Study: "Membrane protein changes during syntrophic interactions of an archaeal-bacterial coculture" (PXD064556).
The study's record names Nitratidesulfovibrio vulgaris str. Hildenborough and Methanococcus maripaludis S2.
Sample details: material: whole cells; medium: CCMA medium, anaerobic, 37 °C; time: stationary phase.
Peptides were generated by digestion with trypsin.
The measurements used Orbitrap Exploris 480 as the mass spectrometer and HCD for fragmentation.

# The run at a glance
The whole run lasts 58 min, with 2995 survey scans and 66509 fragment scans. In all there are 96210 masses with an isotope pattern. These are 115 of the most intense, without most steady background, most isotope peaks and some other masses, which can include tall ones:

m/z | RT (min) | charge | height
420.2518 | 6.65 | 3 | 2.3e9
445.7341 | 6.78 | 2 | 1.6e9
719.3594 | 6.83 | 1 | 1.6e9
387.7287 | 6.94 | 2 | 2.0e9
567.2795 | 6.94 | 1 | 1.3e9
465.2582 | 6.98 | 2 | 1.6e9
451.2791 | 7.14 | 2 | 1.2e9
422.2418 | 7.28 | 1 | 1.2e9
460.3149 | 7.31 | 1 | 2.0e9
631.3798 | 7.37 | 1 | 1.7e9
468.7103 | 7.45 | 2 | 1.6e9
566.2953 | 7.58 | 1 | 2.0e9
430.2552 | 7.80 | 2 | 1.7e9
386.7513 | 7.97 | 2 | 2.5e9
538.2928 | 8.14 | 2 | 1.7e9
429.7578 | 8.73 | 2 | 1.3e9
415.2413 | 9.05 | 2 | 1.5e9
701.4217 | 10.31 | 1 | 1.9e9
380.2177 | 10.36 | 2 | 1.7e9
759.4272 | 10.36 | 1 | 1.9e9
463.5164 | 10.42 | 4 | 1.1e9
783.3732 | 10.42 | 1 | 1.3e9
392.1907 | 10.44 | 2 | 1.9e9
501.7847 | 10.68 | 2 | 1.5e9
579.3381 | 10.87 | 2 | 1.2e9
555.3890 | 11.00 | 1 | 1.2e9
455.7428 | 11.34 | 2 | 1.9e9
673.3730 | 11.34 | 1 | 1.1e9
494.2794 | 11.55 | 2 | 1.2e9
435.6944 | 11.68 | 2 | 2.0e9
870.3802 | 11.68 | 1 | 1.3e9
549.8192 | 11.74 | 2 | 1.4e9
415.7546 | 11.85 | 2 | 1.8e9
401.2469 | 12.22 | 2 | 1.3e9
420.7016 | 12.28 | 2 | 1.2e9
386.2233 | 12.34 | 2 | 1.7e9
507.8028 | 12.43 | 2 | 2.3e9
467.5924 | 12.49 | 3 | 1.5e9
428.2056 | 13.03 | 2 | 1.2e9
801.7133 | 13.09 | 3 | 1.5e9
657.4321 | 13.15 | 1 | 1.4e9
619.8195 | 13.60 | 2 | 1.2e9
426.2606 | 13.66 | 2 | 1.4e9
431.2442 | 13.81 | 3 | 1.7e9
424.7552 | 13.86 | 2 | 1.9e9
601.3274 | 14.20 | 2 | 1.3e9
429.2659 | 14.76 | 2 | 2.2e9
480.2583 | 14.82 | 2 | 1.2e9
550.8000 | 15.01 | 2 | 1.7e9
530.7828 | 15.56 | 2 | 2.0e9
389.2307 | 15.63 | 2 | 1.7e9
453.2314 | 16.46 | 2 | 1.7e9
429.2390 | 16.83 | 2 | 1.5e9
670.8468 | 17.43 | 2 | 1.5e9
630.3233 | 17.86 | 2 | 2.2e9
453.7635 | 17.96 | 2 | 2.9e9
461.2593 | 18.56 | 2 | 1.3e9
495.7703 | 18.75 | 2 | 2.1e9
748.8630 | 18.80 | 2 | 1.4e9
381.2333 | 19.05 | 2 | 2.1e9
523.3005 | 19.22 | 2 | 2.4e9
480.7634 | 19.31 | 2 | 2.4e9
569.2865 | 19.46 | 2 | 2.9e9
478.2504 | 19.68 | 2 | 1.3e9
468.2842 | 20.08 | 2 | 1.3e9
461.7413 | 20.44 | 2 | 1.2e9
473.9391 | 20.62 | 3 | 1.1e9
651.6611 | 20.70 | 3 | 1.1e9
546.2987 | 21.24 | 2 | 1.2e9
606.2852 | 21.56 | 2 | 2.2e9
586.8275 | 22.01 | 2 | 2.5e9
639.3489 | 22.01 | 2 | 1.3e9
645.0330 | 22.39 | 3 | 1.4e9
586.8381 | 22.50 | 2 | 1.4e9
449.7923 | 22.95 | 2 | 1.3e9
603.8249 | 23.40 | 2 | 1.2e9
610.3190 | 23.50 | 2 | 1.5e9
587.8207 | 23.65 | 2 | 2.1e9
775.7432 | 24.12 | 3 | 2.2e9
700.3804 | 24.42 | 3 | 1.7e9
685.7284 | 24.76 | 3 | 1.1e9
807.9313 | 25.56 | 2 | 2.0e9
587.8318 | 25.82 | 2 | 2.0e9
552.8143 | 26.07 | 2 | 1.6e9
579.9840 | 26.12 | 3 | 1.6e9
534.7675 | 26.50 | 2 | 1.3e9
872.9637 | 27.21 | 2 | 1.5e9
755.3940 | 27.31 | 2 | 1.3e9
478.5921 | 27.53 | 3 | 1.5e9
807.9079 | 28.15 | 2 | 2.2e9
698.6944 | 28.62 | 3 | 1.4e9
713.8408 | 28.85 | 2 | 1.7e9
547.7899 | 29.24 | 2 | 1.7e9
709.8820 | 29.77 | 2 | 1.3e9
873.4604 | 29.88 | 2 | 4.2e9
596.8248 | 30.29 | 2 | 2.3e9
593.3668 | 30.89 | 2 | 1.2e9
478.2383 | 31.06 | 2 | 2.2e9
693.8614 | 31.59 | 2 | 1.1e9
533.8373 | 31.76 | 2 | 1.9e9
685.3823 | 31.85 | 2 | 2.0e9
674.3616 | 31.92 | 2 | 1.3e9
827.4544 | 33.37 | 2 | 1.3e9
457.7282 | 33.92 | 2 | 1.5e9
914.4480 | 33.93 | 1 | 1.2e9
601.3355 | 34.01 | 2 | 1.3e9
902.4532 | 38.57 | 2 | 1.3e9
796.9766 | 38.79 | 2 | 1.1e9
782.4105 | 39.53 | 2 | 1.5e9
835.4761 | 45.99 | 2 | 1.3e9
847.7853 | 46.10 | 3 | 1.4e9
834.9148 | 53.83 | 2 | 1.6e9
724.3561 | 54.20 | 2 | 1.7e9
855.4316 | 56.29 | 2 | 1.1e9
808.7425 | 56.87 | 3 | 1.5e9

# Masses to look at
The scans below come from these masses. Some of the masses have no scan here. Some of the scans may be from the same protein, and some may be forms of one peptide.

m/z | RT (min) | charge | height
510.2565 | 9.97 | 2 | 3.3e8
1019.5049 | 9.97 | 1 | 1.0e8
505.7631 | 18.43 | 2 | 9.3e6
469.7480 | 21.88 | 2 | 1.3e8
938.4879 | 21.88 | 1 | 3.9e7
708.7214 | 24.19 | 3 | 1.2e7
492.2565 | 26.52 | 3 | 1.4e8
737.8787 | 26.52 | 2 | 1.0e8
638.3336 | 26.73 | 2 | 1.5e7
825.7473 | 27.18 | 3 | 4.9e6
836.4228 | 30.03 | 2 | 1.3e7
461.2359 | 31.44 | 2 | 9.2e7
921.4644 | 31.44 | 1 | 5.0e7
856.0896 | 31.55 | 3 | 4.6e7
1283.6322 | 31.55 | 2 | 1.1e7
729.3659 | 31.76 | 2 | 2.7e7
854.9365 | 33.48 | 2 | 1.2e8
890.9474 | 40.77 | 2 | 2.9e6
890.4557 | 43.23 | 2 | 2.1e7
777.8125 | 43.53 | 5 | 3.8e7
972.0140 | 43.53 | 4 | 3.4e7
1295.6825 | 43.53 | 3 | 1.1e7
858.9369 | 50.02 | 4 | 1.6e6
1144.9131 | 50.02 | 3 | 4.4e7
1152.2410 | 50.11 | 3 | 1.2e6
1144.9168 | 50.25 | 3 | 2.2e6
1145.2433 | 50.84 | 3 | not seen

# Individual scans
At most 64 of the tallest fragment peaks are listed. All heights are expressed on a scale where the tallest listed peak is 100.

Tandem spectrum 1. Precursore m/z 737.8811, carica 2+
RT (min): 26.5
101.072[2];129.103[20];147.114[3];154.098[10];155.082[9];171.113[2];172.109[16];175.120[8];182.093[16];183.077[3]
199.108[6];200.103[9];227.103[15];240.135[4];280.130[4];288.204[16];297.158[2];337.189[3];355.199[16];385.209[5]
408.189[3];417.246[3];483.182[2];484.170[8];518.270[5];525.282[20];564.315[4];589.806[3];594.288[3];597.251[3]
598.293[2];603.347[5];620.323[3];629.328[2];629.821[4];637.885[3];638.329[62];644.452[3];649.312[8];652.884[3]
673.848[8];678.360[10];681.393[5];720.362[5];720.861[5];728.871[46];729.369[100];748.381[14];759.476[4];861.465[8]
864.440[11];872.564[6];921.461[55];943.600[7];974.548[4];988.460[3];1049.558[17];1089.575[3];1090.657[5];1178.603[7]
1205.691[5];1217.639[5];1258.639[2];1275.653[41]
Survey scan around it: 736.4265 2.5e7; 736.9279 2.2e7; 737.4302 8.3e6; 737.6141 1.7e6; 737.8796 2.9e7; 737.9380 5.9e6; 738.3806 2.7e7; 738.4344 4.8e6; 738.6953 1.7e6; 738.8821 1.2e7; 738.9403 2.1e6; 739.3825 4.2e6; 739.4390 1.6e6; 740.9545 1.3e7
Possible peptides:
#1 QAPEKGWNFELR - 99%
Fragment annotation: 175.120: y1, 288.204: y2, 417.246: y3, 564.315: y4, 678.360: y5, 864.440: y6, 921.461: y7, 1049.558: y8, 525.282: y8++, 1178.603: y9, 589.806: y9++, 1275.653: y10, 638.329: y10++, 673.848: y11++, 200.103: b2, 297.158: b3, 629.328: y10-H2O++, 629.821: y10-NH3++, 182.093: b2-H2O, 183.077: b2-NH3, 280.130: b3-NH3, 408.189: b4-H2O, 101.072: a1, 172.109: a2, 728.871: precursor-H2O++, 729.369: precursor-NH3++, 199.108: int(PE-CO), 227.103: int(PE), 337.189: int(PEK-H2O), 355.199: int(PEK)
Likely co-fragmented peptide: LGVDFAIDKLGAKK, charge 2, m/z 737.94; its peaks: 147.114: y1, 171.113: b2, 385.209: b4, 644.452: y6, 759.476: y7, 872.564: y8, 943.600: y9, 1205.691: y11

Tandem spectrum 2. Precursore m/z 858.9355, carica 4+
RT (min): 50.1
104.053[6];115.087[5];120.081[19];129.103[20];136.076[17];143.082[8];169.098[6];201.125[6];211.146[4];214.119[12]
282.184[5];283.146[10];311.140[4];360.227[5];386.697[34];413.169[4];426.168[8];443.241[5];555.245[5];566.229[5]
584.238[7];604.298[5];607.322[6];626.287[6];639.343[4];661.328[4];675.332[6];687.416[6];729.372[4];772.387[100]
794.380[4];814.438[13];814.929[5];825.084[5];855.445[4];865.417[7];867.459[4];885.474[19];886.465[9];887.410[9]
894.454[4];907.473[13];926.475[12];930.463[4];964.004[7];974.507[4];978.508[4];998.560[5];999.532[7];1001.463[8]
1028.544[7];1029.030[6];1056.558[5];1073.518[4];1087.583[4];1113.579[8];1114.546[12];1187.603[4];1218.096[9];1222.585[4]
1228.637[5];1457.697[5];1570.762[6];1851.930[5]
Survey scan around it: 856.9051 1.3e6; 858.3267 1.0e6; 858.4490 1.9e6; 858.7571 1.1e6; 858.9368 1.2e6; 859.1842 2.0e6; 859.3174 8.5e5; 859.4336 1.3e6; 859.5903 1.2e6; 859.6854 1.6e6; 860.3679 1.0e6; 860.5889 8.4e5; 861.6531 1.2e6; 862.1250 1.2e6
Possible peptides:
#1 FYDSAPLAIEDVLNGRIDAAGMDILPAEDAAAK - 90%
Fragment annotation: 360.227: y4, 604.298: y6, 675.332: y7, 772.387: y8, 386.697: y8++, 885.474: y9, 443.241: y9++, 998.560: y10, 1113.579: y11, 1056.558: y21++, 311.140: b2, 426.168: b3, 584.238: b5, 794.380: b7, 865.417: b8, 978.508: b9, 1222.585: b11, 1218.096: b23++, 129.103: y1-H2O, 201.125: y2-NH3, 867.459: y9-H2O, 566.229: b5-H2O, 283.146: a2, 115.087: int(AA-CO), 143.082: int(AA), 169.098: int(AP), 211.146: int(PL), 214.119: int(AAA), 282.184: int(APL), 413.169: int(PAED), 555.245: int(PAEDAA), 639.343: int(PLAIED), 104.053: M immonium, 120.081: F immonium, 136.076: Y immonium

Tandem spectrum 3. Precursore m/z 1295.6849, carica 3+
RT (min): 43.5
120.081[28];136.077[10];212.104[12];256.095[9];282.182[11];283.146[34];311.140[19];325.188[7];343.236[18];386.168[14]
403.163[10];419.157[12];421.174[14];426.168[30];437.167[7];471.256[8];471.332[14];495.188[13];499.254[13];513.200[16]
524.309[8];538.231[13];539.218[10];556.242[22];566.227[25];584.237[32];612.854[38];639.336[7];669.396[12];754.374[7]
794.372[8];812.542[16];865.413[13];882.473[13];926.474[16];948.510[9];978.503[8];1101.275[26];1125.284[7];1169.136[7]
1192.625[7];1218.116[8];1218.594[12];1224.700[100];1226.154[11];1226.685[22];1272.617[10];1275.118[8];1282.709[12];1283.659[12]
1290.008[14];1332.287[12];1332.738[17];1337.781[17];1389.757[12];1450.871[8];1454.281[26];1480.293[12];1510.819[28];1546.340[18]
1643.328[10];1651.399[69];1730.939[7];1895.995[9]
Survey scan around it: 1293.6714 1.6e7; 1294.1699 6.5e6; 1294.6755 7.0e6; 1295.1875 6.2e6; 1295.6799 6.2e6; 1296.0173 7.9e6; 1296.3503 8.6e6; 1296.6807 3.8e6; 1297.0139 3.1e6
Compared with scan 2, this peptide measures about 452.32 Da heavier. The peaks in common include scan 2's b2, b3, b5, b7, b8 and b9. Moved by the same mass, divided by the ion's charge: that scan's y4 to 812.542 (y8 here), y8 to 1224.700 (y12 here), y8++ to 612.854 (y12++ here), y9 to 1337.781 (y13 here), y9++ to 669.396 (y13++ here).
Possible peptides:
#1 FYDSAPLAIEDVLNGRIDAAGMDILPAEDAAAKKPVK - 99%
Fragment annotation: 343.236: y3, 471.332: y4, 812.542: y8, 1224.700: y12, 612.854: y12++, 1337.781: y13, 669.396: y13++, 1450.871: y14, 948.510: y19++, 1169.136: y23++, 1226.154: y24++, 1282.709: y25++, 1389.757: y27++, 1454.281: y28++, 1510.819: y29++, 1546.340: y30++, 1651.399: y32++, 311.140: b2, 426.168: b3, 513.200: b4, 584.237: b5, 794.372: b7, 865.413: b8, 978.503: b9, 495.188: b4-H2O, 566.227: b5-H2O, 283.146: a2, 556.242: a5, 1290.008: precursor-NH3+++, 282.182: int(APL), 437.167: int(YDSA), 524.309: int(PLAIE), 639.336: int(PLAIED), 120.081: F immonium, 136.077: Y immonium

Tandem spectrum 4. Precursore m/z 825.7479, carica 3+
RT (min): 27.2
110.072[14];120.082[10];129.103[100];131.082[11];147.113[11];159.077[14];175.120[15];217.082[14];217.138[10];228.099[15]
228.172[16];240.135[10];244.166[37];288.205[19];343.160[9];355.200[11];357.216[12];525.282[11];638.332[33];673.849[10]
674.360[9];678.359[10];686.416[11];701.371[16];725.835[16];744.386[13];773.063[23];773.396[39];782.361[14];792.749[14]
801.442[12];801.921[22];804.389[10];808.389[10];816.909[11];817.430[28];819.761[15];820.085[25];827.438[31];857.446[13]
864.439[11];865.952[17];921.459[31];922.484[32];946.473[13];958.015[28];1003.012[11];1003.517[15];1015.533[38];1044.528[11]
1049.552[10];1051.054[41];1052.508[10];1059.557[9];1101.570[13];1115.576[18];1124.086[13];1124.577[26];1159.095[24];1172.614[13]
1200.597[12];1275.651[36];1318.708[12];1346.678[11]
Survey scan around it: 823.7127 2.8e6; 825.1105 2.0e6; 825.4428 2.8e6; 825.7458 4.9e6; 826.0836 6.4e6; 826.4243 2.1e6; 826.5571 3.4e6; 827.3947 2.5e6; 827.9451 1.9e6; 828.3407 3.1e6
Relative to scan 1, the neutral mass is about 1000.47 Da heavier. Shared peaks include that scan's y5, y6, y7, y8, y8++, y10, y10++ and y11++. Shifted by that mass: that scan's b2 to 1200.597 (b12 here).
Possible peptides:
#1 GTSEADALQKQAPEKGWNFELR - 99%
Fragment annotation: 175.120: y1, 288.205: y2, 678.359: y5, 864.439: y6, 921.459: y7, 1049.552: y8, 525.282: y8++, 1275.651: y10, 638.332: y10++, 1346.678: y11, 673.849: y11++, 801.921: y13++, 865.952: y14++, 922.484: y15++, 958.015: y16++, 1015.533: y17++, 1051.054: y18++, 1115.576: y19++, 1159.095: y20++, 773.063: y20+++, 159.077: b2, 1200.597: b12, 857.446: y14-NH3++, 228.099: b3-H2O, 131.082: a2, 820.085: precursor-NH3+++, 217.082: int(SE), 355.200: int(PEK), 120.082: F immonium, 773.396: y20+++ 13C

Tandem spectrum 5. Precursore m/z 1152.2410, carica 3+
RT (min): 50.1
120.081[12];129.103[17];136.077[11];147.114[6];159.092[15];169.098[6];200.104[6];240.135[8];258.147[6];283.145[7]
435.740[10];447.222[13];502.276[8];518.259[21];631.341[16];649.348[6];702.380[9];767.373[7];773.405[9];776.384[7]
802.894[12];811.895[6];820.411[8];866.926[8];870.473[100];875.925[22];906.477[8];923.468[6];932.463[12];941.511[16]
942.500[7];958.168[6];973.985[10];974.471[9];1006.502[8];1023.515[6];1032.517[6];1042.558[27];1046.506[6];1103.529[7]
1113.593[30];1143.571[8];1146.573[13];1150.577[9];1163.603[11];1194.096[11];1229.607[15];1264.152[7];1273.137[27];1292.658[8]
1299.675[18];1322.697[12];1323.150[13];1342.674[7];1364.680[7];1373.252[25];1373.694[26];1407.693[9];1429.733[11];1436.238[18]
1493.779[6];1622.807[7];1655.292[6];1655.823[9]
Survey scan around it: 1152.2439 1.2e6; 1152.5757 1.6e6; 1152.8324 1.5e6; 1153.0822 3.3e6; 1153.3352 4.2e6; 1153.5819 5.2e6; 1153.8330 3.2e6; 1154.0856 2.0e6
Possible peptides:
#1 FYDSAPLAIEDVLNGRIDAAGMDILPAEDAAAK, carrying a sodium ion in place of a proton (+21.982 Da) at an undetermined site - 40%
Fragment annotation: 147.114: y1, 1113.593: y11, 1436.238: y28++, 1006.502: b18++, 129.103: y1-H2O, 283.145: a2, 1146.573: precursor-NH3+++, 120.081: F immonium, 136.077: Y immonium

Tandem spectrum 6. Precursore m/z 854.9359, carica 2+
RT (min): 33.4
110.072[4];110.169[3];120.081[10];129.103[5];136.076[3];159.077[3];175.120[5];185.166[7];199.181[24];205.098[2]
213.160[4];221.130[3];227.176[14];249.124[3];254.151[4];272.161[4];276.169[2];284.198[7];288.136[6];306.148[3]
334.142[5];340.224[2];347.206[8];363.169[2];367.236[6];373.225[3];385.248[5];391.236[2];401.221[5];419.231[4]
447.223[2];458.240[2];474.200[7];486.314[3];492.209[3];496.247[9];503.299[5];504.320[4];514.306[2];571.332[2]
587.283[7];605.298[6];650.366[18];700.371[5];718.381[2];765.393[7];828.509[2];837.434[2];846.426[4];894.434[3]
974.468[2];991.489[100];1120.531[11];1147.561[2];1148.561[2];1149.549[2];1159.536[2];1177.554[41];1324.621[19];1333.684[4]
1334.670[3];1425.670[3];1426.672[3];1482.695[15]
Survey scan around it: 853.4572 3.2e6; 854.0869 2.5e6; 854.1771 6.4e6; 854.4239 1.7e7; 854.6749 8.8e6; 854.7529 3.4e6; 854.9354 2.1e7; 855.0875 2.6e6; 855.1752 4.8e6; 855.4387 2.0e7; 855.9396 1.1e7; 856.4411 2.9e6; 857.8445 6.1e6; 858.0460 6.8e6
Possible peptides:
#1 ILGTFGEPEDFGVATR - 99%
Fragment annotation: 175.120: y1, 276.169: y2, 347.206: y3, 503.299: y5, 650.366: y6, 765.393: y7, 894.434: y8, 991.489: y9, 496.247: y9++, 1120.531: y10, 1177.554: y11, 1324.621: y12, 1425.670: y13, 1482.695: y14, 227.176: b2, 284.198: b3, 385.248: b4, 718.381: b7, 974.468: y9-NH3, 1159.536: y11-H2O, 367.236: b4-H2O, 514.306: b5-H2O, 571.332: b6-H2O, 700.371: b7-H2O, 199.181: a2, 846.426: precursor-NH3++, 159.077: int(GT), 205.098: int(FG), 221.130: int(TF-CO), 249.124: int(TF), 254.151: int(LGT-H2O), 272.161: int(LGT), 288.136: int(GTF-H2O), 306.148: int(GTF), 334.142: int(FGE), 363.169: int(GTFG), 419.231: int(LGTF), 120.081: F immonium, 1426.672: y13 13C

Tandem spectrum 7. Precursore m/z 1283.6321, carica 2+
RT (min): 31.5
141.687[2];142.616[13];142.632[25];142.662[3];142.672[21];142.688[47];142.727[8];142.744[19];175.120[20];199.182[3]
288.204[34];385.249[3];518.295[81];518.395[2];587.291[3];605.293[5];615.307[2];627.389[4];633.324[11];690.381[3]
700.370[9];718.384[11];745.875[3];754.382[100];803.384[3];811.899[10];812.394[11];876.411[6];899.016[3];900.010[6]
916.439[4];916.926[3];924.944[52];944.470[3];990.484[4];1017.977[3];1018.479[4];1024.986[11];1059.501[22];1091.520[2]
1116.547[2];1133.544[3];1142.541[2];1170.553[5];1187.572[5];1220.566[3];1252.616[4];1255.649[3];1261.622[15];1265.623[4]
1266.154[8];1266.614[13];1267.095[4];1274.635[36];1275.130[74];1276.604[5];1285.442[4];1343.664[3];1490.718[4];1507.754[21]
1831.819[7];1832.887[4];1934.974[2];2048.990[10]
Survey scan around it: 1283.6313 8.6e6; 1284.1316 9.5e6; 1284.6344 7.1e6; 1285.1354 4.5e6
Against scan 6, the neutral mass is about 857.39 Da heavier. Recurring here: scan 6's b4, b7 and y1. Moved by the same mass, divided by the ion's charge: that scan's y2 to 1133.544 (y9 here), y6 to 1507.754 (y13 here), y9++ to 924.944 (y16++ here).
Possible peptides:
#1 ILGTFGEPEDFGVATRNEDTELR - 99%
Fragment annotation: 175.120: y1, 288.204: y2, 518.295: y4, 633.324: y5, 876.411: y7, 1133.544: y9, 1507.754: y13, 754.382: y13++, 811.899: y14++, 924.944: y16++, 1017.977: y18++, 1091.520: y19++, 1170.553: y21++, 385.249: b4, 718.384: b7, 944.470: b9, 1059.501: b10, 2048.990: b19, 1024.986: b19++, 615.307: y5-H2O, 1116.547: y9-NH3, 1187.572: y10-NH3, 1343.664: y12-NH3, 1490.718: y13-NH3, 745.875: y13-NH3++, 803.384: y14-NH3++, 916.439: y16-NH3++, 700.370: b7-H2O, 199.182: a2, 690.381: a7, 1274.635: precursor-H2O++, 1275.130: precursor-NH3++, 812.394: y14++ 13C, 1018.479: y18++ 13C

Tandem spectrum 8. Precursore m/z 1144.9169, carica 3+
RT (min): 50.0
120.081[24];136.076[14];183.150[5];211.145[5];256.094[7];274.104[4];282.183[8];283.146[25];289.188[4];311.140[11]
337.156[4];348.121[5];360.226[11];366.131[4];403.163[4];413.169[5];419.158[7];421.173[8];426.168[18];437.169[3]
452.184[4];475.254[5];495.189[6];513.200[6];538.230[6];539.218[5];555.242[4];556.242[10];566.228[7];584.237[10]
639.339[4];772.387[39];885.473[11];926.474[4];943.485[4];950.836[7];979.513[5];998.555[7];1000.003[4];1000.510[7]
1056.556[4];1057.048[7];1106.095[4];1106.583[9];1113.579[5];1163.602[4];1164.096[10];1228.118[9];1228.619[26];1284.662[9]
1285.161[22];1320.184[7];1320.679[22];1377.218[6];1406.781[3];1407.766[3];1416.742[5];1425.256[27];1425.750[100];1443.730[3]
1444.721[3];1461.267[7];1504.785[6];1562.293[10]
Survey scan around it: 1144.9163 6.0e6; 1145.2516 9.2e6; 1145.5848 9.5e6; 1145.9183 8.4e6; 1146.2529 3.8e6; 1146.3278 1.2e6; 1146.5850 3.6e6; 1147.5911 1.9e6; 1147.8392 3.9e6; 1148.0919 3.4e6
The same neutral mass as scan 2, at another charge and at about the same time. The peaks in common include that scan's b3, b5, y4, y8, y9, y10, y11 and y21++.
Possible peptides:
#1 FYDSAPLAIEDVLNGRIDAAGMDILPAEDAAAK - 99%
Fragment annotation: 289.188: y3, 360.226: y4, 475.254: y5, 772.387: y8, 885.473: y9, 998.555: y10, 1113.579: y11, 1443.730: y15, 1000.003: y20++, 1056.556: y21++, 1163.602: y23++, 1228.118: y24++, 1284.662: y25++, 1320.184: y26++, 1425.256: y28++, 311.140: b2, 426.168: b3, 513.200: b4, 584.237: b5, 1416.742: y28-NH3++, 495.189: b4-H2O, 566.228: b5-H2O, 283.146: a2, 556.242: a5, 183.150: int(PL-CO), 211.145: int(PL), 256.094: int(DSA-H2O), 274.104: int(DSA), 282.183: int(APL), 348.121: int(YDS-H2O), 366.131: int(YDS), 413.169: int(PAED), 437.169: int(YDSA), 555.242: int(PAEDAA), 639.339: int(PLAIED), 120.081: F immonium, 136.076: Y immonium, 1000.510: y20++ 13C, 1164.096: y23++ 13C, 1285.161: y25++ 13C, 1444.721: y15 13C

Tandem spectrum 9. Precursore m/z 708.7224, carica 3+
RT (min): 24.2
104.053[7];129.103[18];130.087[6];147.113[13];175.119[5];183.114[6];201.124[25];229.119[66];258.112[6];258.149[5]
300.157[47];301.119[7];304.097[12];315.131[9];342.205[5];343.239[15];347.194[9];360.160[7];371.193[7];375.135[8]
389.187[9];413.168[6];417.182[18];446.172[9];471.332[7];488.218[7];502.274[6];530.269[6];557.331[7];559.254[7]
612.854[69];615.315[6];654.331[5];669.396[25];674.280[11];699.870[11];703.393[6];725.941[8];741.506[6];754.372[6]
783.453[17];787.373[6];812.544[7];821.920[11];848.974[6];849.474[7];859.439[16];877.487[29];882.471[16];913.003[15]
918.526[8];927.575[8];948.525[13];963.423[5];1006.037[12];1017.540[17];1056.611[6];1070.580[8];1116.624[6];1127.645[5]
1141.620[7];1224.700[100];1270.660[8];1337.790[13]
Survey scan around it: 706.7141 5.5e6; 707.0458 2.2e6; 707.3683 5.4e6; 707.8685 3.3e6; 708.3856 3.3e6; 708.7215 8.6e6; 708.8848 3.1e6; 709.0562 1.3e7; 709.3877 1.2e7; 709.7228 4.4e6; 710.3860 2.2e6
Against scan 3, the neutral mass is about 1760.89 Da lighter. Recurring here: that scan's y3, y4, y8, y12, y12++, y13, y13++ and y19++.
Possible peptides:
#1 IDAAGMDILPAEDAAAKKPVK - 99%
Fragment annotation: 147.113: y1, 343.239: y3, 471.332: y4, 741.506: y7, 812.544: y8, 927.575: y9, 1056.611: y10, 1127.645: y11, 1224.700: y12, 612.854: y12++, 1337.790: y13, 669.396: y13++, 725.941: y14++, 783.453: y15++, 848.974: y16++, 877.487: y17++, 913.003: y18++, 948.525: y19++, 1006.037: y20++, 229.119: b2, 300.157: b3, 371.193: b4, 559.254: b6, 674.280: b7, 787.373: b8, 129.103: y1-H2O, 130.087: y1-NH3, 882.471: b18-H2O++, 201.124: a2, 258.112: int(DAA), 304.097: int(GMD), 315.131: int(DAAG), 342.205: int(DIL), 360.160: int(MDI), 375.135: int(AGMD), 413.168: int(PAED), 417.182: int(GMDI), 104.053: M immonium, 849.474: y16++ 13C

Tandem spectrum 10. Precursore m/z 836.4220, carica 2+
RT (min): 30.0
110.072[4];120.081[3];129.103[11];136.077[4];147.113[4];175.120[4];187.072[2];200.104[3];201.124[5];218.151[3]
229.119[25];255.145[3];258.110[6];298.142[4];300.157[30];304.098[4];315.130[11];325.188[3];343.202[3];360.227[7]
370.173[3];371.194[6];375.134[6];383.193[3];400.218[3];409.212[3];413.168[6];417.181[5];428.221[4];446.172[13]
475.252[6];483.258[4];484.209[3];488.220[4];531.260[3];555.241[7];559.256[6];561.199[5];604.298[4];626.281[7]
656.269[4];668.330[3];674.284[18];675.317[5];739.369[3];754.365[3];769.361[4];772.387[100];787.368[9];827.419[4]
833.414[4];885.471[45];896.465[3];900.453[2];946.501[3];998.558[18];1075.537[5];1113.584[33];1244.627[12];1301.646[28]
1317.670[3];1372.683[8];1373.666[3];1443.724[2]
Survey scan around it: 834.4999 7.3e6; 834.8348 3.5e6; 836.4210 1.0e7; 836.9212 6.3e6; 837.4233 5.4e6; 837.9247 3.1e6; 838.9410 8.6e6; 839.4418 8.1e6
Compared with scan 9, this peptide measures about 452.32 Da lighter. The peaks in common include that scan's b2, b3, b4, b6, b7, b8 and y1. Moved by the same mass: scan 9's y8 to 360.227 (y4 here), y9 to 475.252 (y5 here), y10 to 604.298 (y6 here), y12 to 772.387 (y8 here), y13 to 885.471 (y9 here).
Possible peptides:
#1 IDAAGMDILPAEDAAAK - 99%
Fragment annotation: 147.113: y1, 218.151: y2, 360.227: y4, 475.252: y5, 604.298: y6, 772.387: y8, 885.471: y9, 998.558: y10, 1113.584: y11, 1244.627: y12, 1301.646: y13, 1372.683: y14, 1443.724: y15, 229.119: b2, 300.157: b3, 371.194: b4, 559.256: b6, 674.284: b7, 787.368: b8, 900.453: b9, 129.103: y1-H2O, 343.202: y4-NH3, 656.269: b7-H2O, 769.361: b8-H2O, 201.124: a2, 531.260: a6, 827.419: precursor-H2O++, 187.072: int(DA), 200.104: int(AAG), 258.110: int(DAA), 298.142: int(PAE), 304.098: int(GMD), 315.130: int(DAAG), 375.134: int(AGMD), 413.168: int(PAED), 417.181: int(GMDI), 484.209: int(PAEDA), 555.241: int(PAEDAA)

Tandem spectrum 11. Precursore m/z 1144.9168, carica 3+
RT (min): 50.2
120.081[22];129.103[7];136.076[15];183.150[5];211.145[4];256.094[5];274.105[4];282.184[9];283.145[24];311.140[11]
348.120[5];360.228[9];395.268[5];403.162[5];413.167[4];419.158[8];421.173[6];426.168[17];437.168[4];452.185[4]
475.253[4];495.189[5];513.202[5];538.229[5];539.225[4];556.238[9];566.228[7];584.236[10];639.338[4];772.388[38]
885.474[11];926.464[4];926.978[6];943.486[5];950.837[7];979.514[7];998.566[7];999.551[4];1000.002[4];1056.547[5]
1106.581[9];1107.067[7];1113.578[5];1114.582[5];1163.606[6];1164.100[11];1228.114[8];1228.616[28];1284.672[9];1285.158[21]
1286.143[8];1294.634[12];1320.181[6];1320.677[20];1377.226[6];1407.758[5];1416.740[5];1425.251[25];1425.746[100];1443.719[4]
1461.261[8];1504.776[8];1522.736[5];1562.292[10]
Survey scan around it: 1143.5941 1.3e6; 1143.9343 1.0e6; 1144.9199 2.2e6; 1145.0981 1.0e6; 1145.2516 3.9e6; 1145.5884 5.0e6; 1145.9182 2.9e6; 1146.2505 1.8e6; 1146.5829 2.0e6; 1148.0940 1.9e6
The same precursor as scan 8 and at about the same time. The peaks in common include scan 8's y15, y20++, y21++, y23++, y24++, y25++, y26++ and y28++.
Possible peptides:
#1 FYDSAPLAIEDVLNGRIDAAGMDILPAEDAAAK - 99%
Fragment annotation: 360.228: y4, 475.253: y5, 772.388: y8, 885.474: y9, 998.566: y10, 1113.578: y11, 1443.719: y15, 1000.002: y20++, 1056.547: y21++, 1163.606: y23++, 1228.114: y24++, 1284.672: y25++, 1320.181: y26++, 1425.251: y28++, 311.140: b2, 426.168: b3, 513.202: b4, 584.236: b5, 129.103: y1-H2O, 1416.740: y28-NH3++, 495.189: b4-H2O, 566.228: b5-H2O, 283.145: a2, 183.150: int(PL-CO), 211.145: int(PL), 256.094: int(DSA-H2O), 274.105: int(DSA), 282.184: int(APL), 395.268: int(PLAI), 413.167: int(PAED), 437.168: int(YDSA), 639.338: int(PLAIED), 120.081: F immonium, 136.076: Y immonium, 1114.582: y11 13C, 1164.100: y23++ 13C

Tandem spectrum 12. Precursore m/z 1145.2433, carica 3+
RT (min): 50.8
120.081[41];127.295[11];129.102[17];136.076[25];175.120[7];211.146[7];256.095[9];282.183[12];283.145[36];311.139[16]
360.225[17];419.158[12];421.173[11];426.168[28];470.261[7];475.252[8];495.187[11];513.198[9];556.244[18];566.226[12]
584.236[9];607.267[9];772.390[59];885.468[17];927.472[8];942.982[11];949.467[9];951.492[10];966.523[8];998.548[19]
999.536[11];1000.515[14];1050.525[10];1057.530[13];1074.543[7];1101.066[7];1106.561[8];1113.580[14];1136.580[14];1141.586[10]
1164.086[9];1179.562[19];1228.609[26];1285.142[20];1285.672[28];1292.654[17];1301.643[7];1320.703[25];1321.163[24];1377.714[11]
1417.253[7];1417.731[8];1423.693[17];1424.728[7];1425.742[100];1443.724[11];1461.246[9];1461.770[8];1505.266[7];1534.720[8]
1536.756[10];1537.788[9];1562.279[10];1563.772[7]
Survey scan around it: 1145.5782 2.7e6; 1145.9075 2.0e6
Relative to scan 8, this peptide measures about 0.98 Da heavier. The peaks in common include scan 8's b5, y4, y5, y8, y9, y10, y11 and y15. Moved by the same mass, divided by the ion's charge: scan 8's y23++ to 1164.086, y24++ to 1228.609, y25++ to 1285.142, y28++ to 1425.742.
Possible peptides:
#1 FYDSAPLAIEDVLN(deam)GRIDAAGMDILPAEDAAAK - 95%
Fragment annotation: 360.225: y4, 475.252: y5, 772.390: y8, 885.468: y9, 998.548: y10, 1113.580: y11, 1301.643: y13, 1443.724: y15, 942.982: y19++, 1106.561: y22++, 1164.086: y23++, 1228.609: y24++, 1285.142: y25++, 1425.742: y28++, 1461.246: y29++, 1562.279: y31++, 311.139: b2, 426.168: b3, 513.198: b4, 584.236: b5, 129.102: y1-H2O, 495.187: b4-H2O, 566.226: b5-H2O, 283.145: a2, 556.244: a5, 211.146: int(PL), 282.183: int(APL), 120.081: F immonium, 136.076: Y immonium

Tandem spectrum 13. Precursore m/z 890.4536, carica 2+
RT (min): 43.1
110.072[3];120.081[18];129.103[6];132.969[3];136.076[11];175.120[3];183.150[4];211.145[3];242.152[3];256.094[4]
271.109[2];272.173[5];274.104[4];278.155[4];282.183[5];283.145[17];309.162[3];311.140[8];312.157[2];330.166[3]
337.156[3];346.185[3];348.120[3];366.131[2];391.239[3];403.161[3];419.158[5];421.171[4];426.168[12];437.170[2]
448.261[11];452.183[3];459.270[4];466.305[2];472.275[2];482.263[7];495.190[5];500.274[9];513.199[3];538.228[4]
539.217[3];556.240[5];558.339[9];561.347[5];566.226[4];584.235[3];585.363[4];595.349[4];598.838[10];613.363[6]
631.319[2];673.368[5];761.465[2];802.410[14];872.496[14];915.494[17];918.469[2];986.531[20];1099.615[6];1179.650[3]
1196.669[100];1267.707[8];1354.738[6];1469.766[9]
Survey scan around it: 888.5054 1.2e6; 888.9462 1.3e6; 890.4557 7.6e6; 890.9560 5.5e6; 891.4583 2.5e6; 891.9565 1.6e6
Relative to scan 2, this peptide measures about 1652.82 Da lighter. The peaks in common include that scan's b2, b3 and b5.
Possible peptides:
#1 FYDSAPLAIEDVLNGR - 99%
Fragment annotation: 175.120: y1, 346.185: y3, 459.270: y4, 558.339: y5, 673.368: y6, 802.410: y7, 915.494: y8, 986.531: y9, 1099.615: y10, 1196.669: y11, 598.838: y11++, 1267.707: y12, 1354.738: y13, 1469.766: y14, 311.140: b2, 426.168: b3, 513.199: b4, 584.235: b5, 1179.650: y11-NH3, 495.190: b4-H2O, 566.226: b5-H2O, 283.145: a2, 556.240: a5, 183.150: int(PL-CO), 211.145: int(PL), 256.094: int(DSA-H2O), 274.104: int(DSA), 282.183: int(APL), 348.120: int(YDS-H2O), 366.131: int(YDS), 437.170: int(YDSA), 120.081: F immonium, 136.076: Y immonium

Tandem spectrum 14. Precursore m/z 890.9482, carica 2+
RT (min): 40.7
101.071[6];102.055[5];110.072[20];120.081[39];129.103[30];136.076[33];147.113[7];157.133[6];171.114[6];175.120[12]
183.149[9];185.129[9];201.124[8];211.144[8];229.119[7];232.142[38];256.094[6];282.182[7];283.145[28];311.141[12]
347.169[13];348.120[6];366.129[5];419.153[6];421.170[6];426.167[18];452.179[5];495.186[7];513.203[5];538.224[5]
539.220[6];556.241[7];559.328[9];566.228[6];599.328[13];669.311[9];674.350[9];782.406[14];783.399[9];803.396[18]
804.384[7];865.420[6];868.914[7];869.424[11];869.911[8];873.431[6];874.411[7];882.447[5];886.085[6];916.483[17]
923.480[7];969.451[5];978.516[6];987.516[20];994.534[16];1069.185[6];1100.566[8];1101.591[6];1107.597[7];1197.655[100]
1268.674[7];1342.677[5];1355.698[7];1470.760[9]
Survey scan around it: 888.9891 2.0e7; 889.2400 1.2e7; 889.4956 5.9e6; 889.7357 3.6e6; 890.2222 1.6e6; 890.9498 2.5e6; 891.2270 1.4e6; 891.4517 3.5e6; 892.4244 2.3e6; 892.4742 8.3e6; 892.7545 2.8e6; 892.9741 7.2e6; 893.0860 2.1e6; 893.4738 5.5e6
Compared with scan 13, the neutral mass is about 0.99 Da heavier. The peaks in common include scan 13's b2, b3, b4 and y1. Shifted by that mass: scan 13's y3 to 347.169, y5 to 559.328, y6 to 674.350, y7 to 803.396, y8 to 916.483.
Possible peptides:
#1 FYDSAPLAIEDVLN(deam)GR - 99%
Fragment annotation: 175.120: y1, 232.142: y2, 347.169: y3, 559.328: y5, 674.350: y6, 803.396: y7, 916.483: y8, 987.516: y9, 1197.655: y11, 599.328: y11++, 1268.674: y12, 1355.698: y13, 1470.760: y14, 311.141: b2, 426.167: b3, 513.203: b4, 865.420: b8, 978.516: b9, 495.186: b4-H2O, 566.228: b5-H2O, 283.145: a2, 882.447: precursor-NH3++, 157.133: int(LA-CO), 183.149: int(PL-CO), 185.129: int(LA), 201.124: int(LN(deam)-CO), 211.144: int(PL), 229.119: int(LN(deam)), 282.182: int(APL), 348.120: int(YDS-H2O), 366.129: int(YDS), 102.055: E immonium, 120.081: F immonium, 136.076: Y immonium

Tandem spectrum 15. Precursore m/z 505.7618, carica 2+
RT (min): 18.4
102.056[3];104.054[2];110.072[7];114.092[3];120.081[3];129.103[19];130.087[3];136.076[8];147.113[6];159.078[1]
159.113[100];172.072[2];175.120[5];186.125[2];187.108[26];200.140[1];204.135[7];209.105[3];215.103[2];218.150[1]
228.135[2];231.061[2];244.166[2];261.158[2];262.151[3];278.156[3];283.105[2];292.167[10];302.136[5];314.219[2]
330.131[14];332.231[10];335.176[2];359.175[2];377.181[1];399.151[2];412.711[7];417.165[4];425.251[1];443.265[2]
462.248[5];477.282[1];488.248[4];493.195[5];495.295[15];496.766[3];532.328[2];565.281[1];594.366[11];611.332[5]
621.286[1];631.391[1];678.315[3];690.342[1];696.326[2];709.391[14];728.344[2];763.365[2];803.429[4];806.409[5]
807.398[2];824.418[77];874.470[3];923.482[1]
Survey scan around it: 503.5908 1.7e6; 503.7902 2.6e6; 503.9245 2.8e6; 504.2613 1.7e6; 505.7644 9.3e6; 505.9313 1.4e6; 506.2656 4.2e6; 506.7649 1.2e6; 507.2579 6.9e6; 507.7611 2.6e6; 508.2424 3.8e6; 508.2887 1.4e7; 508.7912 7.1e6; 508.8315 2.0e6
Possible peptides:
#1 SVDDVYKGK - 99%
Fragment annotation: 147.113: y1, 204.135: y2, 332.231: y3, 495.295: y4, 594.366: y5, 709.391: y6, 824.418: y7, 412.711: y7++, 923.482: y8, 462.248: y8++, 187.108: b2, 302.136: b3, 417.165: b4, 807.398: b7, 129.103: y1-H2O, 130.087: y1-NH3, 186.125: y2-H2O, 314.219: y3-H2O, 477.282: y4-H2O, 806.409: y7-H2O, 399.151: b4-H2O, 159.113: a2, 215.103: int(VD), 231.061: int(DD), 292.167: int(YK), 330.131: int(VDD), 493.195: int(DDVY), 136.076: Y immonium

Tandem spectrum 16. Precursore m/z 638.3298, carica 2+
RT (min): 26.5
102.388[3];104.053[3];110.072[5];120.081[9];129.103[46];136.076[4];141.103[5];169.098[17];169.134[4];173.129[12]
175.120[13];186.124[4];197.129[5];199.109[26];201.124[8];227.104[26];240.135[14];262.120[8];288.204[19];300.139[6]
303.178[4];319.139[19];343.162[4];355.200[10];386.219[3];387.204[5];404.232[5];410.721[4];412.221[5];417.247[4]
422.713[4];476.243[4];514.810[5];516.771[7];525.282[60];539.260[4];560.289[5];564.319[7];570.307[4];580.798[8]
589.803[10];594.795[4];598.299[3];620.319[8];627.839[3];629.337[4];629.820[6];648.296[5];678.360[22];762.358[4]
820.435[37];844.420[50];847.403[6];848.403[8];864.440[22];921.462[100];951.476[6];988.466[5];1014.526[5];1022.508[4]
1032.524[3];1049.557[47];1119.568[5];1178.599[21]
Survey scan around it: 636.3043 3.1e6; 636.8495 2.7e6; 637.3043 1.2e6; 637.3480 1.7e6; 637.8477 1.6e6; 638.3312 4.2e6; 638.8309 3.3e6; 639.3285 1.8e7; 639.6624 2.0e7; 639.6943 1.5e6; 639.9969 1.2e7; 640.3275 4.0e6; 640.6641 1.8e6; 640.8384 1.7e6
Compared with scan 1, the neutral mass is about 199.10 Da lighter. The peaks in common include that scan's y4, y5, y6, y7, y8, y8++, y9 and y9++.
Possible peptides:
#1 PEKGWNFELR - 99%
Fragment annotation: 175.120: y1, 288.204: y2, 417.247: y3, 564.319: y4, 678.360: y5, 864.440: y6, 921.462: y7, 1049.557: y8, 525.282: y8++, 1178.599: y9, 589.803: y9++, 227.104: b2, 355.200: b3, 412.221: b4, 598.299: b5, 1032.524: y8-NH3, 516.771: y8-NH3++, 580.798: y9-H2O++, 199.109: a2, 570.307: a5, 629.820: precursor-NH3++, 186.124: int(KG), 262.120: int(NF), 120.081: F immonium

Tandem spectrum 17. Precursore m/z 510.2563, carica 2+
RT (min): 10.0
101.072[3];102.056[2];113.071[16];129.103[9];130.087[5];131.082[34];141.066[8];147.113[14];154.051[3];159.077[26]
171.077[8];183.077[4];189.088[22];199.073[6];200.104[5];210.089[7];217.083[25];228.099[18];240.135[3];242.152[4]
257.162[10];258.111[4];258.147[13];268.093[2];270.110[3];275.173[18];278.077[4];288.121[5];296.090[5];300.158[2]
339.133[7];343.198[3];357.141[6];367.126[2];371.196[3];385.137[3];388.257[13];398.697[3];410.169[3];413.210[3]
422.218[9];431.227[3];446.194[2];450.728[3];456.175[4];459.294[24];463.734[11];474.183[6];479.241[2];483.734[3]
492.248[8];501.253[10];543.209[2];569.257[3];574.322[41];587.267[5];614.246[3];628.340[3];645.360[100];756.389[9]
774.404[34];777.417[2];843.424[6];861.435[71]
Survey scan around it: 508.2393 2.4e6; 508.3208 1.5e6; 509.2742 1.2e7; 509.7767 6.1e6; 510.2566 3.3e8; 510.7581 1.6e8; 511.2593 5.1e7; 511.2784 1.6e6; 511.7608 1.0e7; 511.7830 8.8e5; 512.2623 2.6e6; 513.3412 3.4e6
Possible peptides:
#1 GTSEADALQK - 99%
Fragment annotation: 147.113: y1, 275.173: y2, 388.257: y3, 459.294: y4, 574.322: y5, 645.360: y6, 774.404: y7, 861.435: y8, 159.077: b2, 446.194: b5, 129.103: y1-H2O, 130.087: y1-NH3, 257.162: y2-H2O, 258.147: y2-NH3, 756.389: y7-H2O, 843.424: y8-H2O, 422.218: y8-H2O++, 141.066: b2-H2O, 228.099: b3-H2O, 357.141: b4-H2O, 543.209: b6-H2O, 614.246: b7-H2O, 131.082: a2, 501.253: precursor-H2O++, 171.077: int(TS-H2O), 189.088: int(TS), 199.073: int(SE-H2O), 217.083: int(SE), 242.152: int(LQ), 258.111: int(ADA), 270.110: int(SEA-H2O), 288.121: int(SEA), 300.158: int(DAL), 371.196: int(ADAL), 101.072: Q immonium, 102.056: E immonium

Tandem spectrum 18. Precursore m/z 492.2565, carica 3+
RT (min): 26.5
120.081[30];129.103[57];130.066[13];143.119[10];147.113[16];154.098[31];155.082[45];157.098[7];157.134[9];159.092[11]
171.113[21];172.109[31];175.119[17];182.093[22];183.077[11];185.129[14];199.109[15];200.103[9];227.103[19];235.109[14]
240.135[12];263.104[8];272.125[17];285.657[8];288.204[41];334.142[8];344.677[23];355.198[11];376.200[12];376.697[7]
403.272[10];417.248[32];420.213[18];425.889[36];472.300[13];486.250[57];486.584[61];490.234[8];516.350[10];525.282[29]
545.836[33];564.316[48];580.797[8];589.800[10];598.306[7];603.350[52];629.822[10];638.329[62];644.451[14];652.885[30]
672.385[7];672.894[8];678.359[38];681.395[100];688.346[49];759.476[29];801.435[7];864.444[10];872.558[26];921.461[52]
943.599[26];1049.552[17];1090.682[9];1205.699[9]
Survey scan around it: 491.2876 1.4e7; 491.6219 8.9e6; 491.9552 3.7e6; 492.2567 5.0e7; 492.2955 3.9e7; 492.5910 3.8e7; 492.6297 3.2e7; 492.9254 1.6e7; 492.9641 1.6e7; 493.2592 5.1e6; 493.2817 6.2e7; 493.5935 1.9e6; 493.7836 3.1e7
The same neutral mass as scan 1, at another charge and at about the same time. Recurring here: that scan's y4, y5, y6, y7, y8, y8++, y9++ and y10++.
Possible peptides:
#1 QAPEKGWNFELR - 99%
Fragment annotation: 175.119: y1, 288.204: y2, 417.248: y3, 564.316: y4, 678.359: y5, 864.444: y6, 921.461: y7, 1049.552: y8, 525.282: y8++, 589.800: y9++, 638.329: y10++, 425.889: y10+++, 200.103: b2, 580.797: y9-H2O++, 629.822: y10-NH3++, 182.093: b2-H2O, 183.077: b2-NH3, 172.109: a2, 486.250: precursor-H2O+++, 199.109: int(PE-CO), 227.103: int(PE), 355.198: int(PEK), 120.081: F immonium, 159.092: W immonium, 486.584: precursor-H2O+++ 13C
Likely co-fragmented peptide: LGVDFAIDKLGAKK, charge 3, m/z 492.30; its peaks: 147.113: y1, 171.113: b2, 516.350: y5, 644.451: y6, 759.476: y7, 872.558: y8, 943.599: y9, 1205.699: y11

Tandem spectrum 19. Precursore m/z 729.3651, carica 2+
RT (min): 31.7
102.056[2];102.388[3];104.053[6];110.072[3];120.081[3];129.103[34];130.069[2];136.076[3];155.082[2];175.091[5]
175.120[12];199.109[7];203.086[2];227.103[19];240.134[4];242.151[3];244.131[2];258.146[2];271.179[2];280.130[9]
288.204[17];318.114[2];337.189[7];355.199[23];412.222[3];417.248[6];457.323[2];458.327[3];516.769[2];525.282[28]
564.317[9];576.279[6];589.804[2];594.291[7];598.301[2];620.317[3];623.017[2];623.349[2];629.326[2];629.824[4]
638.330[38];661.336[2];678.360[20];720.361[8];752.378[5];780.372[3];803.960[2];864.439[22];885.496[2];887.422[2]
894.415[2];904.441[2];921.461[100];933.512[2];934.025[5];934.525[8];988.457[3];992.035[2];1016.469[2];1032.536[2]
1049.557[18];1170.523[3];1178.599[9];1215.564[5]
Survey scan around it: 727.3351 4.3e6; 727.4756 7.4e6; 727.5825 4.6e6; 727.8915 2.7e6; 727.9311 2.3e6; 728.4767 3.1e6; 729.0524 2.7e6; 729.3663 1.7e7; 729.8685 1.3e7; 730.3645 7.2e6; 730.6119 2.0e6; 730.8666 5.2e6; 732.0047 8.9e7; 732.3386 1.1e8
Against scan 1, the neutral mass is about 17.03 Da lighter. The peaks in common include that scan's y5, y6, y7, y8, y8++, y9, y9++ and y10++. Shifted by that mass: scan 1's b3 to 280.130.
Possible peptides:
#1 (pyro)-QAPEKGWNFELR - 99%
Fragment annotation: 175.120: y1, 288.204: y2, 417.248: y3, 564.317: y4, 678.360: y5, 864.439: y6, 921.461: y7, 1049.557: y8, 525.282: y8++, 1178.599: y9, 589.804: y9++, 638.330: y10++, 280.130: b3, 594.291: b6, 780.372: b7, 894.415: b8, 1170.523: b10, 271.179: y2-NH3, 661.336: y5-NH3, 904.441: y7-NH3, 1032.536: y8-NH3, 516.769: y8-NH3++, 629.326: y10-H2O++, 576.279: b6-H2O, 155.082: a2, 752.378: a7, 720.361: precursor-H2O++, 199.109: int(PE-CO), 227.103: int(PE), 240.134: int(EK-H2O), 258.146: int(EK), 337.189: int(PEK-H2O), 355.199: int(PEK), 412.222: int(PEKG), 598.301: int(PEKGW), 102.056: E immonium, 120.081: F immonium

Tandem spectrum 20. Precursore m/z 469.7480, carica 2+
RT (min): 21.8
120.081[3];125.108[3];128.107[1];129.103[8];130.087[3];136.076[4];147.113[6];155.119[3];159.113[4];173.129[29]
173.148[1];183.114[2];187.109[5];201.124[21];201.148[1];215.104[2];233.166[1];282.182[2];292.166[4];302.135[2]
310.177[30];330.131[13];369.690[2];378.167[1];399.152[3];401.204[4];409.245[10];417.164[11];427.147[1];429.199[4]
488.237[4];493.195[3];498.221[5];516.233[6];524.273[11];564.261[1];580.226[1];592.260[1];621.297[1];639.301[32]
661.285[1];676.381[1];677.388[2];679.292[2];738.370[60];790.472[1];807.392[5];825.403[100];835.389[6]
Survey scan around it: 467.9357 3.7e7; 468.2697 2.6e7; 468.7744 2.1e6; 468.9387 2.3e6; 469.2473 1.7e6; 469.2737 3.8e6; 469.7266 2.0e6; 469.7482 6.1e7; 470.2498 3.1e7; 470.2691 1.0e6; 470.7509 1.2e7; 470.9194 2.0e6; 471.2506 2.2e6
Possible peptides:
#1 LSVDDVYK - 99%
Fragment annotation: 147.113: y1, 310.177: y2, 409.245: y3, 524.273: y4, 639.301: y5, 738.370: y6, 369.690: y6++, 825.403: y7, 201.124: b2, 129.103: y1-H2O, 130.087: y1-NH3, 292.166: y2-H2O, 807.392: y7-H2O, 183.114: b2-H2O, 282.182: b3-H2O, 173.129: a2, 159.113: int(SV-CO), 187.109: int(SV), 215.104: int(VD), 302.135: int(SVD), 330.131: int(VDD), 378.167: int(DVY), 417.164: int(SVDD), 429.199: int(VDDV), 493.195: int(DDVY), 136.076: Y immonium

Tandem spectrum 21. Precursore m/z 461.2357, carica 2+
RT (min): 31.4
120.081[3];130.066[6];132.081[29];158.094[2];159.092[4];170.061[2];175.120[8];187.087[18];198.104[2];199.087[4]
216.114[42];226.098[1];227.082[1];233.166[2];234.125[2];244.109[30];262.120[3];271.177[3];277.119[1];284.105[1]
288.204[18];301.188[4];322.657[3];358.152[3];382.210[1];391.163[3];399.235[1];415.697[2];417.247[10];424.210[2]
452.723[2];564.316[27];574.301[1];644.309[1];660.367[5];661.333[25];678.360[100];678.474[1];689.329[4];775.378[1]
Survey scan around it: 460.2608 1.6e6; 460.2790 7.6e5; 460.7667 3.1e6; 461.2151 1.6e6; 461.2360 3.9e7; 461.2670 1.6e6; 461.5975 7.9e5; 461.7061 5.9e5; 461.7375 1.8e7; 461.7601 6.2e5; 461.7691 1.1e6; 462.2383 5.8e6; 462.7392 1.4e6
Compared with scan 16, the neutral mass is about 354.19 Da lighter. The peaks in common include scan 16's y1, y2, y3, y4 and y5. Shifted by that mass: that scan's b5 to 244.109 (b2 here).
Possible peptides:
#1 GWNFELR - 99%
Fragment annotation: 175.120: y1, 288.204: y2, 417.247: y3, 564.316: y4, 678.360: y5, 244.109: b2, 358.152: b3, 158.094: y1-NH3, 271.177: y2-NH3, 399.235: y3-H2O, 661.333: y5-NH3, 424.210: y6-NH3++, 226.098: b2-H2O, 216.114: a2, 452.723: precursor-NH3++, 234.125: int(NF-CO), 262.120: int(NF), 277.119: int(FE), 391.163: int(NFE), 120.081: F immonium, 159.092: W immonium

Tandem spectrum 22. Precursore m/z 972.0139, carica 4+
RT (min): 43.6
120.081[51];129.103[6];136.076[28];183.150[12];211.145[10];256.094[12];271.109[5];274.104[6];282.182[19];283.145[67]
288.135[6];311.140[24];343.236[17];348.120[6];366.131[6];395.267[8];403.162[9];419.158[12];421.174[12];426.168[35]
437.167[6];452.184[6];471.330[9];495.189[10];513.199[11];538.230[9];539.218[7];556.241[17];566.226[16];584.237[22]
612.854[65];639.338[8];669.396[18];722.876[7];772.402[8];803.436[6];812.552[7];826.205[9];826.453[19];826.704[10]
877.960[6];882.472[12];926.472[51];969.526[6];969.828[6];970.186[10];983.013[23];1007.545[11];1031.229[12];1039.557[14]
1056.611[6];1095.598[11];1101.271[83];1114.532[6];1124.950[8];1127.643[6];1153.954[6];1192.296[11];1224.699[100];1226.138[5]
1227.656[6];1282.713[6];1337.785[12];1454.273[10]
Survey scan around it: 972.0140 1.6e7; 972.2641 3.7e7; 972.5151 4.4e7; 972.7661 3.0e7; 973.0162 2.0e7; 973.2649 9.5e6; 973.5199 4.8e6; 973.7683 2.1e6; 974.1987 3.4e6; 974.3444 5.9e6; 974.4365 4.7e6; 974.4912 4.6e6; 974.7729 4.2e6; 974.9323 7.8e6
Same neutral mass as scan 3, at another charge and at about the same time. Recurring here: scan 3's y3, y4, y12, y12++, y13, y13++, y25++ and y28++.
Possible peptides:
#1 FYDSAPLAIEDVLNGRIDAAGMDILPAEDAAAKKPVK - 90%
Fragment annotation: 343.236: y3, 471.330: y4, 1056.611: y10, 1127.643: y11, 1224.699: y12, 612.854: y12++, 1337.785: y13, 669.396: y13++, 1282.713: y25++, 1454.273: y28++, 1007.545: y29+++, 1031.229: y30+++, 1101.271: y32+++, 1124.950: y33+++, 1153.954: y34+++, 1192.296: y35+++, 311.140: b2, 426.168: b3, 513.199: b4, 584.237: b5, 129.103: y1-H2O, 495.189: b4-H2O, 566.226: b5-H2O, 283.145: a2, 556.241: a5, 183.150: int(PL-CO), 211.145: int(PL), 256.094: int(DSA-H2O), 274.104: int(DSA), 282.182: int(APL), 348.120: int(YDS-H2O), 366.131: int(YDS), 395.267: int(PLAI), 437.167: int(YDSA), 639.338: int(PLAIED), 120.081: F immonium, 136.076: Y immonium

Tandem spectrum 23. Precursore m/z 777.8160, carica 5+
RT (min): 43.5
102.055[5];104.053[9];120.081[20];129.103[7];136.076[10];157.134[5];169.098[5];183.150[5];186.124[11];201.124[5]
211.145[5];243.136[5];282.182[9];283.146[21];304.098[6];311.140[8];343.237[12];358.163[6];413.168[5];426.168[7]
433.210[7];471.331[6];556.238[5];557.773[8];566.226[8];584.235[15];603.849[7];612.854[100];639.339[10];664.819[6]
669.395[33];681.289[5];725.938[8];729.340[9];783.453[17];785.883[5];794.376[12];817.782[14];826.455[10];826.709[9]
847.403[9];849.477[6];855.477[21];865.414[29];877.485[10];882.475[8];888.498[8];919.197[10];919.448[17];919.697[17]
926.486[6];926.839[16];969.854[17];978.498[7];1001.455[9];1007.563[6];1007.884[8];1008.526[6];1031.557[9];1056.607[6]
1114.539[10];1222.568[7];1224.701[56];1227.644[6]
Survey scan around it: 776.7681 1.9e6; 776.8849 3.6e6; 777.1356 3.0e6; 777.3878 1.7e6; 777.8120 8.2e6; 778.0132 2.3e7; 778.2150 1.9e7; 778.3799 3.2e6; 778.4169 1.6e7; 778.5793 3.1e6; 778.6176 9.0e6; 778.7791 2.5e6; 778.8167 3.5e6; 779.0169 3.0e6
The same neutral mass as scan 3, in a different charge state and at about the same time. Shared peaks include scan 3's b7, b8, b9, y3, y4, y12, y12++ and y13++.
Possible peptides:
#1 FYDSAPLAIEDVLNGRIDAAGMDILPAEDAAAKKPVK - 99%
Fragment annotation: 343.237: y3, 471.331: y4, 1056.607: y10, 1224.701: y12, 612.854: y12++, 669.395: y13++, 725.938: y14++, 783.453: y15++, 877.485: y17++, 817.782: y24+++, 855.477: y25+++, 888.498: y26+++, 926.839: y27+++, 969.854: y28+++, 311.140: b2, 426.168: b3, 584.235: b5, 681.289: b6, 794.376: b7, 865.414: b8, 978.498: b9, 1222.568: b11, 129.103: y1-H2O, 603.849: y12-H2O++, 566.226: b5-H2O, 847.403: b8-H2O, 283.146: a2, 169.098: int(AP), 183.150: int(PL-CO), 211.145: int(PL), 243.136: int(IE), 282.182: int(APL), 304.098: int(GMD), 358.163: int(IED), 413.168: int(PAED), 639.339: int(PLAIED), 102.055: E immonium, 104.053: M immonium, 120.081: F immonium, 136.076: Y immonium

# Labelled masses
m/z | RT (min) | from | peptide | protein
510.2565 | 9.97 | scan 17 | GTSEADALQK | Amino acid ABC transporter, periplasmic amino acid-binding protein (Q72F29)
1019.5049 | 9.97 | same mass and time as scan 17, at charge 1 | GTSEADALQK | Amino acid ABC transporter, periplasmic amino acid-binding protein (Q72F29)
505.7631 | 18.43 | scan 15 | SVDDVYKGK | Amino acid ABC transporter, periplasmic amino acid-binding protein (Q72F29)
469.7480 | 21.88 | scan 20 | LSVDDVYK | Amino acid ABC transporter, periplasmic amino acid-binding protein (Q72F29)
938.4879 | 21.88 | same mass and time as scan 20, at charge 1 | LSVDDVYK | Amino acid ABC transporter, periplasmic amino acid-binding protein (Q72F29)
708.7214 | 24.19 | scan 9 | IDAAGMDILPAEDAAAKKPVK | Amino acid ABC transporter, periplasmic amino acid-binding protein (Q72F29)
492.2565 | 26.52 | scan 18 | QAPEKGWNFELR | Amino acid ABC transporter, periplasmic amino acid-binding protein (Q72F29)
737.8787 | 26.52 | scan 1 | QAPEKGWNFELR | Amino acid ABC transporter, periplasmic amino acid-binding protein (Q72F29)
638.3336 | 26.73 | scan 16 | PEKGWNFELR | Amino acid ABC transporter, periplasmic amino acid-binding protein (Q72F29)
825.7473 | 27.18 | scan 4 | GTSEADALQKQAPEKGWNFELR | Amino acid ABC transporter, periplasmic amino acid-binding protein (Q72F29)
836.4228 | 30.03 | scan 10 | IDAAGMDILPAEDAAAK | Amino acid ABC transporter, periplasmic amino acid-binding protein (Q72F29)
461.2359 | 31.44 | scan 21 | GWNFELR | Amino acid ABC transporter, periplasmic amino acid-binding protein (Q72F29)
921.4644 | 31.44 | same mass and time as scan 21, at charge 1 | GWNFELR | Amino acid ABC transporter, periplasmic amino acid-binding protein (Q72F29)
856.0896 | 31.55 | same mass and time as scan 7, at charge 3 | ILGTFGEPEDFGVATRNEDTELR | Amino acid ABC transporter, periplasmic amino acid-binding protein (Q72F29)
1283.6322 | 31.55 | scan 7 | ILGTFGEPEDFGVATRNEDTELR | Amino acid ABC transporter, periplasmic amino acid-binding protein (Q72F29)
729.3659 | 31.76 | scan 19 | (pyro)-QAPEKGWNFELR | Amino acid ABC transporter, periplasmic amino acid-binding protein (Q72F29)
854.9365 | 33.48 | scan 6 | ILGTFGEPEDFGVATR | Amino acid ABC transporter, periplasmic amino acid-binding protein (Q72F29)
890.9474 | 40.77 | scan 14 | FYDSAPLAIEDVLN(deam)GR | Amino acid ABC transporter, periplasmic amino acid-binding protein (Q72F29)
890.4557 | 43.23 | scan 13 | FYDSAPLAIEDVLNGR | Amino acid ABC transporter, periplasmic amino acid-binding protein (Q72F29)
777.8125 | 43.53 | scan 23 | FYDSAPLAIEDVLNGRIDAAGMDILPAEDAAAKKPVK | Amino acid ABC transporter, periplasmic amino acid-binding protein (Q72F29)
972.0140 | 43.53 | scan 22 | FYDSAPLAIEDVLNGRIDAAGMDILPAEDAAAKKPVK | Amino acid ABC transporter, periplasmic amino acid-binding protein (Q72F29)
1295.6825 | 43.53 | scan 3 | FYDSAPLAIEDVLNGRIDAAGMDILPAEDAAAKKPVK | Amino acid ABC transporter, periplasmic amino acid-binding protein (Q72F29)
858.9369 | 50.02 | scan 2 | FYDSAPLAIEDVLNGRIDAAGMDILPAEDAAAK | Amino acid ABC transporter, periplasmic amino acid-binding protein (Q72F29)
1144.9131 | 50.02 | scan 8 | FYDSAPLAIEDVLNGRIDAAGMDILPAEDAAAK | Amino acid ABC transporter, periplasmic amino acid-binding protein (Q72F29)
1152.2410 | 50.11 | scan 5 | FYDSAPLAIEDVLNGRIDAAGMDILPAEDAAAK with a sodium ion in place of a proton (+21.982 Da); the site is not settled (only a guess) | Amino acid ABC transporter, periplasmic amino acid-binding protein (Q72F29), if the peptide is right
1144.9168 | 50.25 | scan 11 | FYDSAPLAIEDVLNGRIDAAGMDILPAEDAAAK | Amino acid ABC transporter, periplasmic amino acid-binding protein (Q72F29)
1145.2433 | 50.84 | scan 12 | FYDSAPLAIEDVLN(deam)GRIDAAGMDILPAEDAAAK | Amino acid ABC transporter, periplasmic amino acid-binding protein (Q72F29)

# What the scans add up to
- Scans 1, 2, 3, 4, 6, 7, 8, 9, 10, 11, 12, 13, 14, 15, 16, 17, 18, 19, 20, 21, 22 and 23: 14 peptides of Amino acid ABC transporter, periplasmic amino acid-binding protein (DVU_0386, Q72F29, Nitratidesulfovibrio vulgaris). These scans cover residues 124-133 and 141-222 of its 249 residues. Scan 5 may belong here too.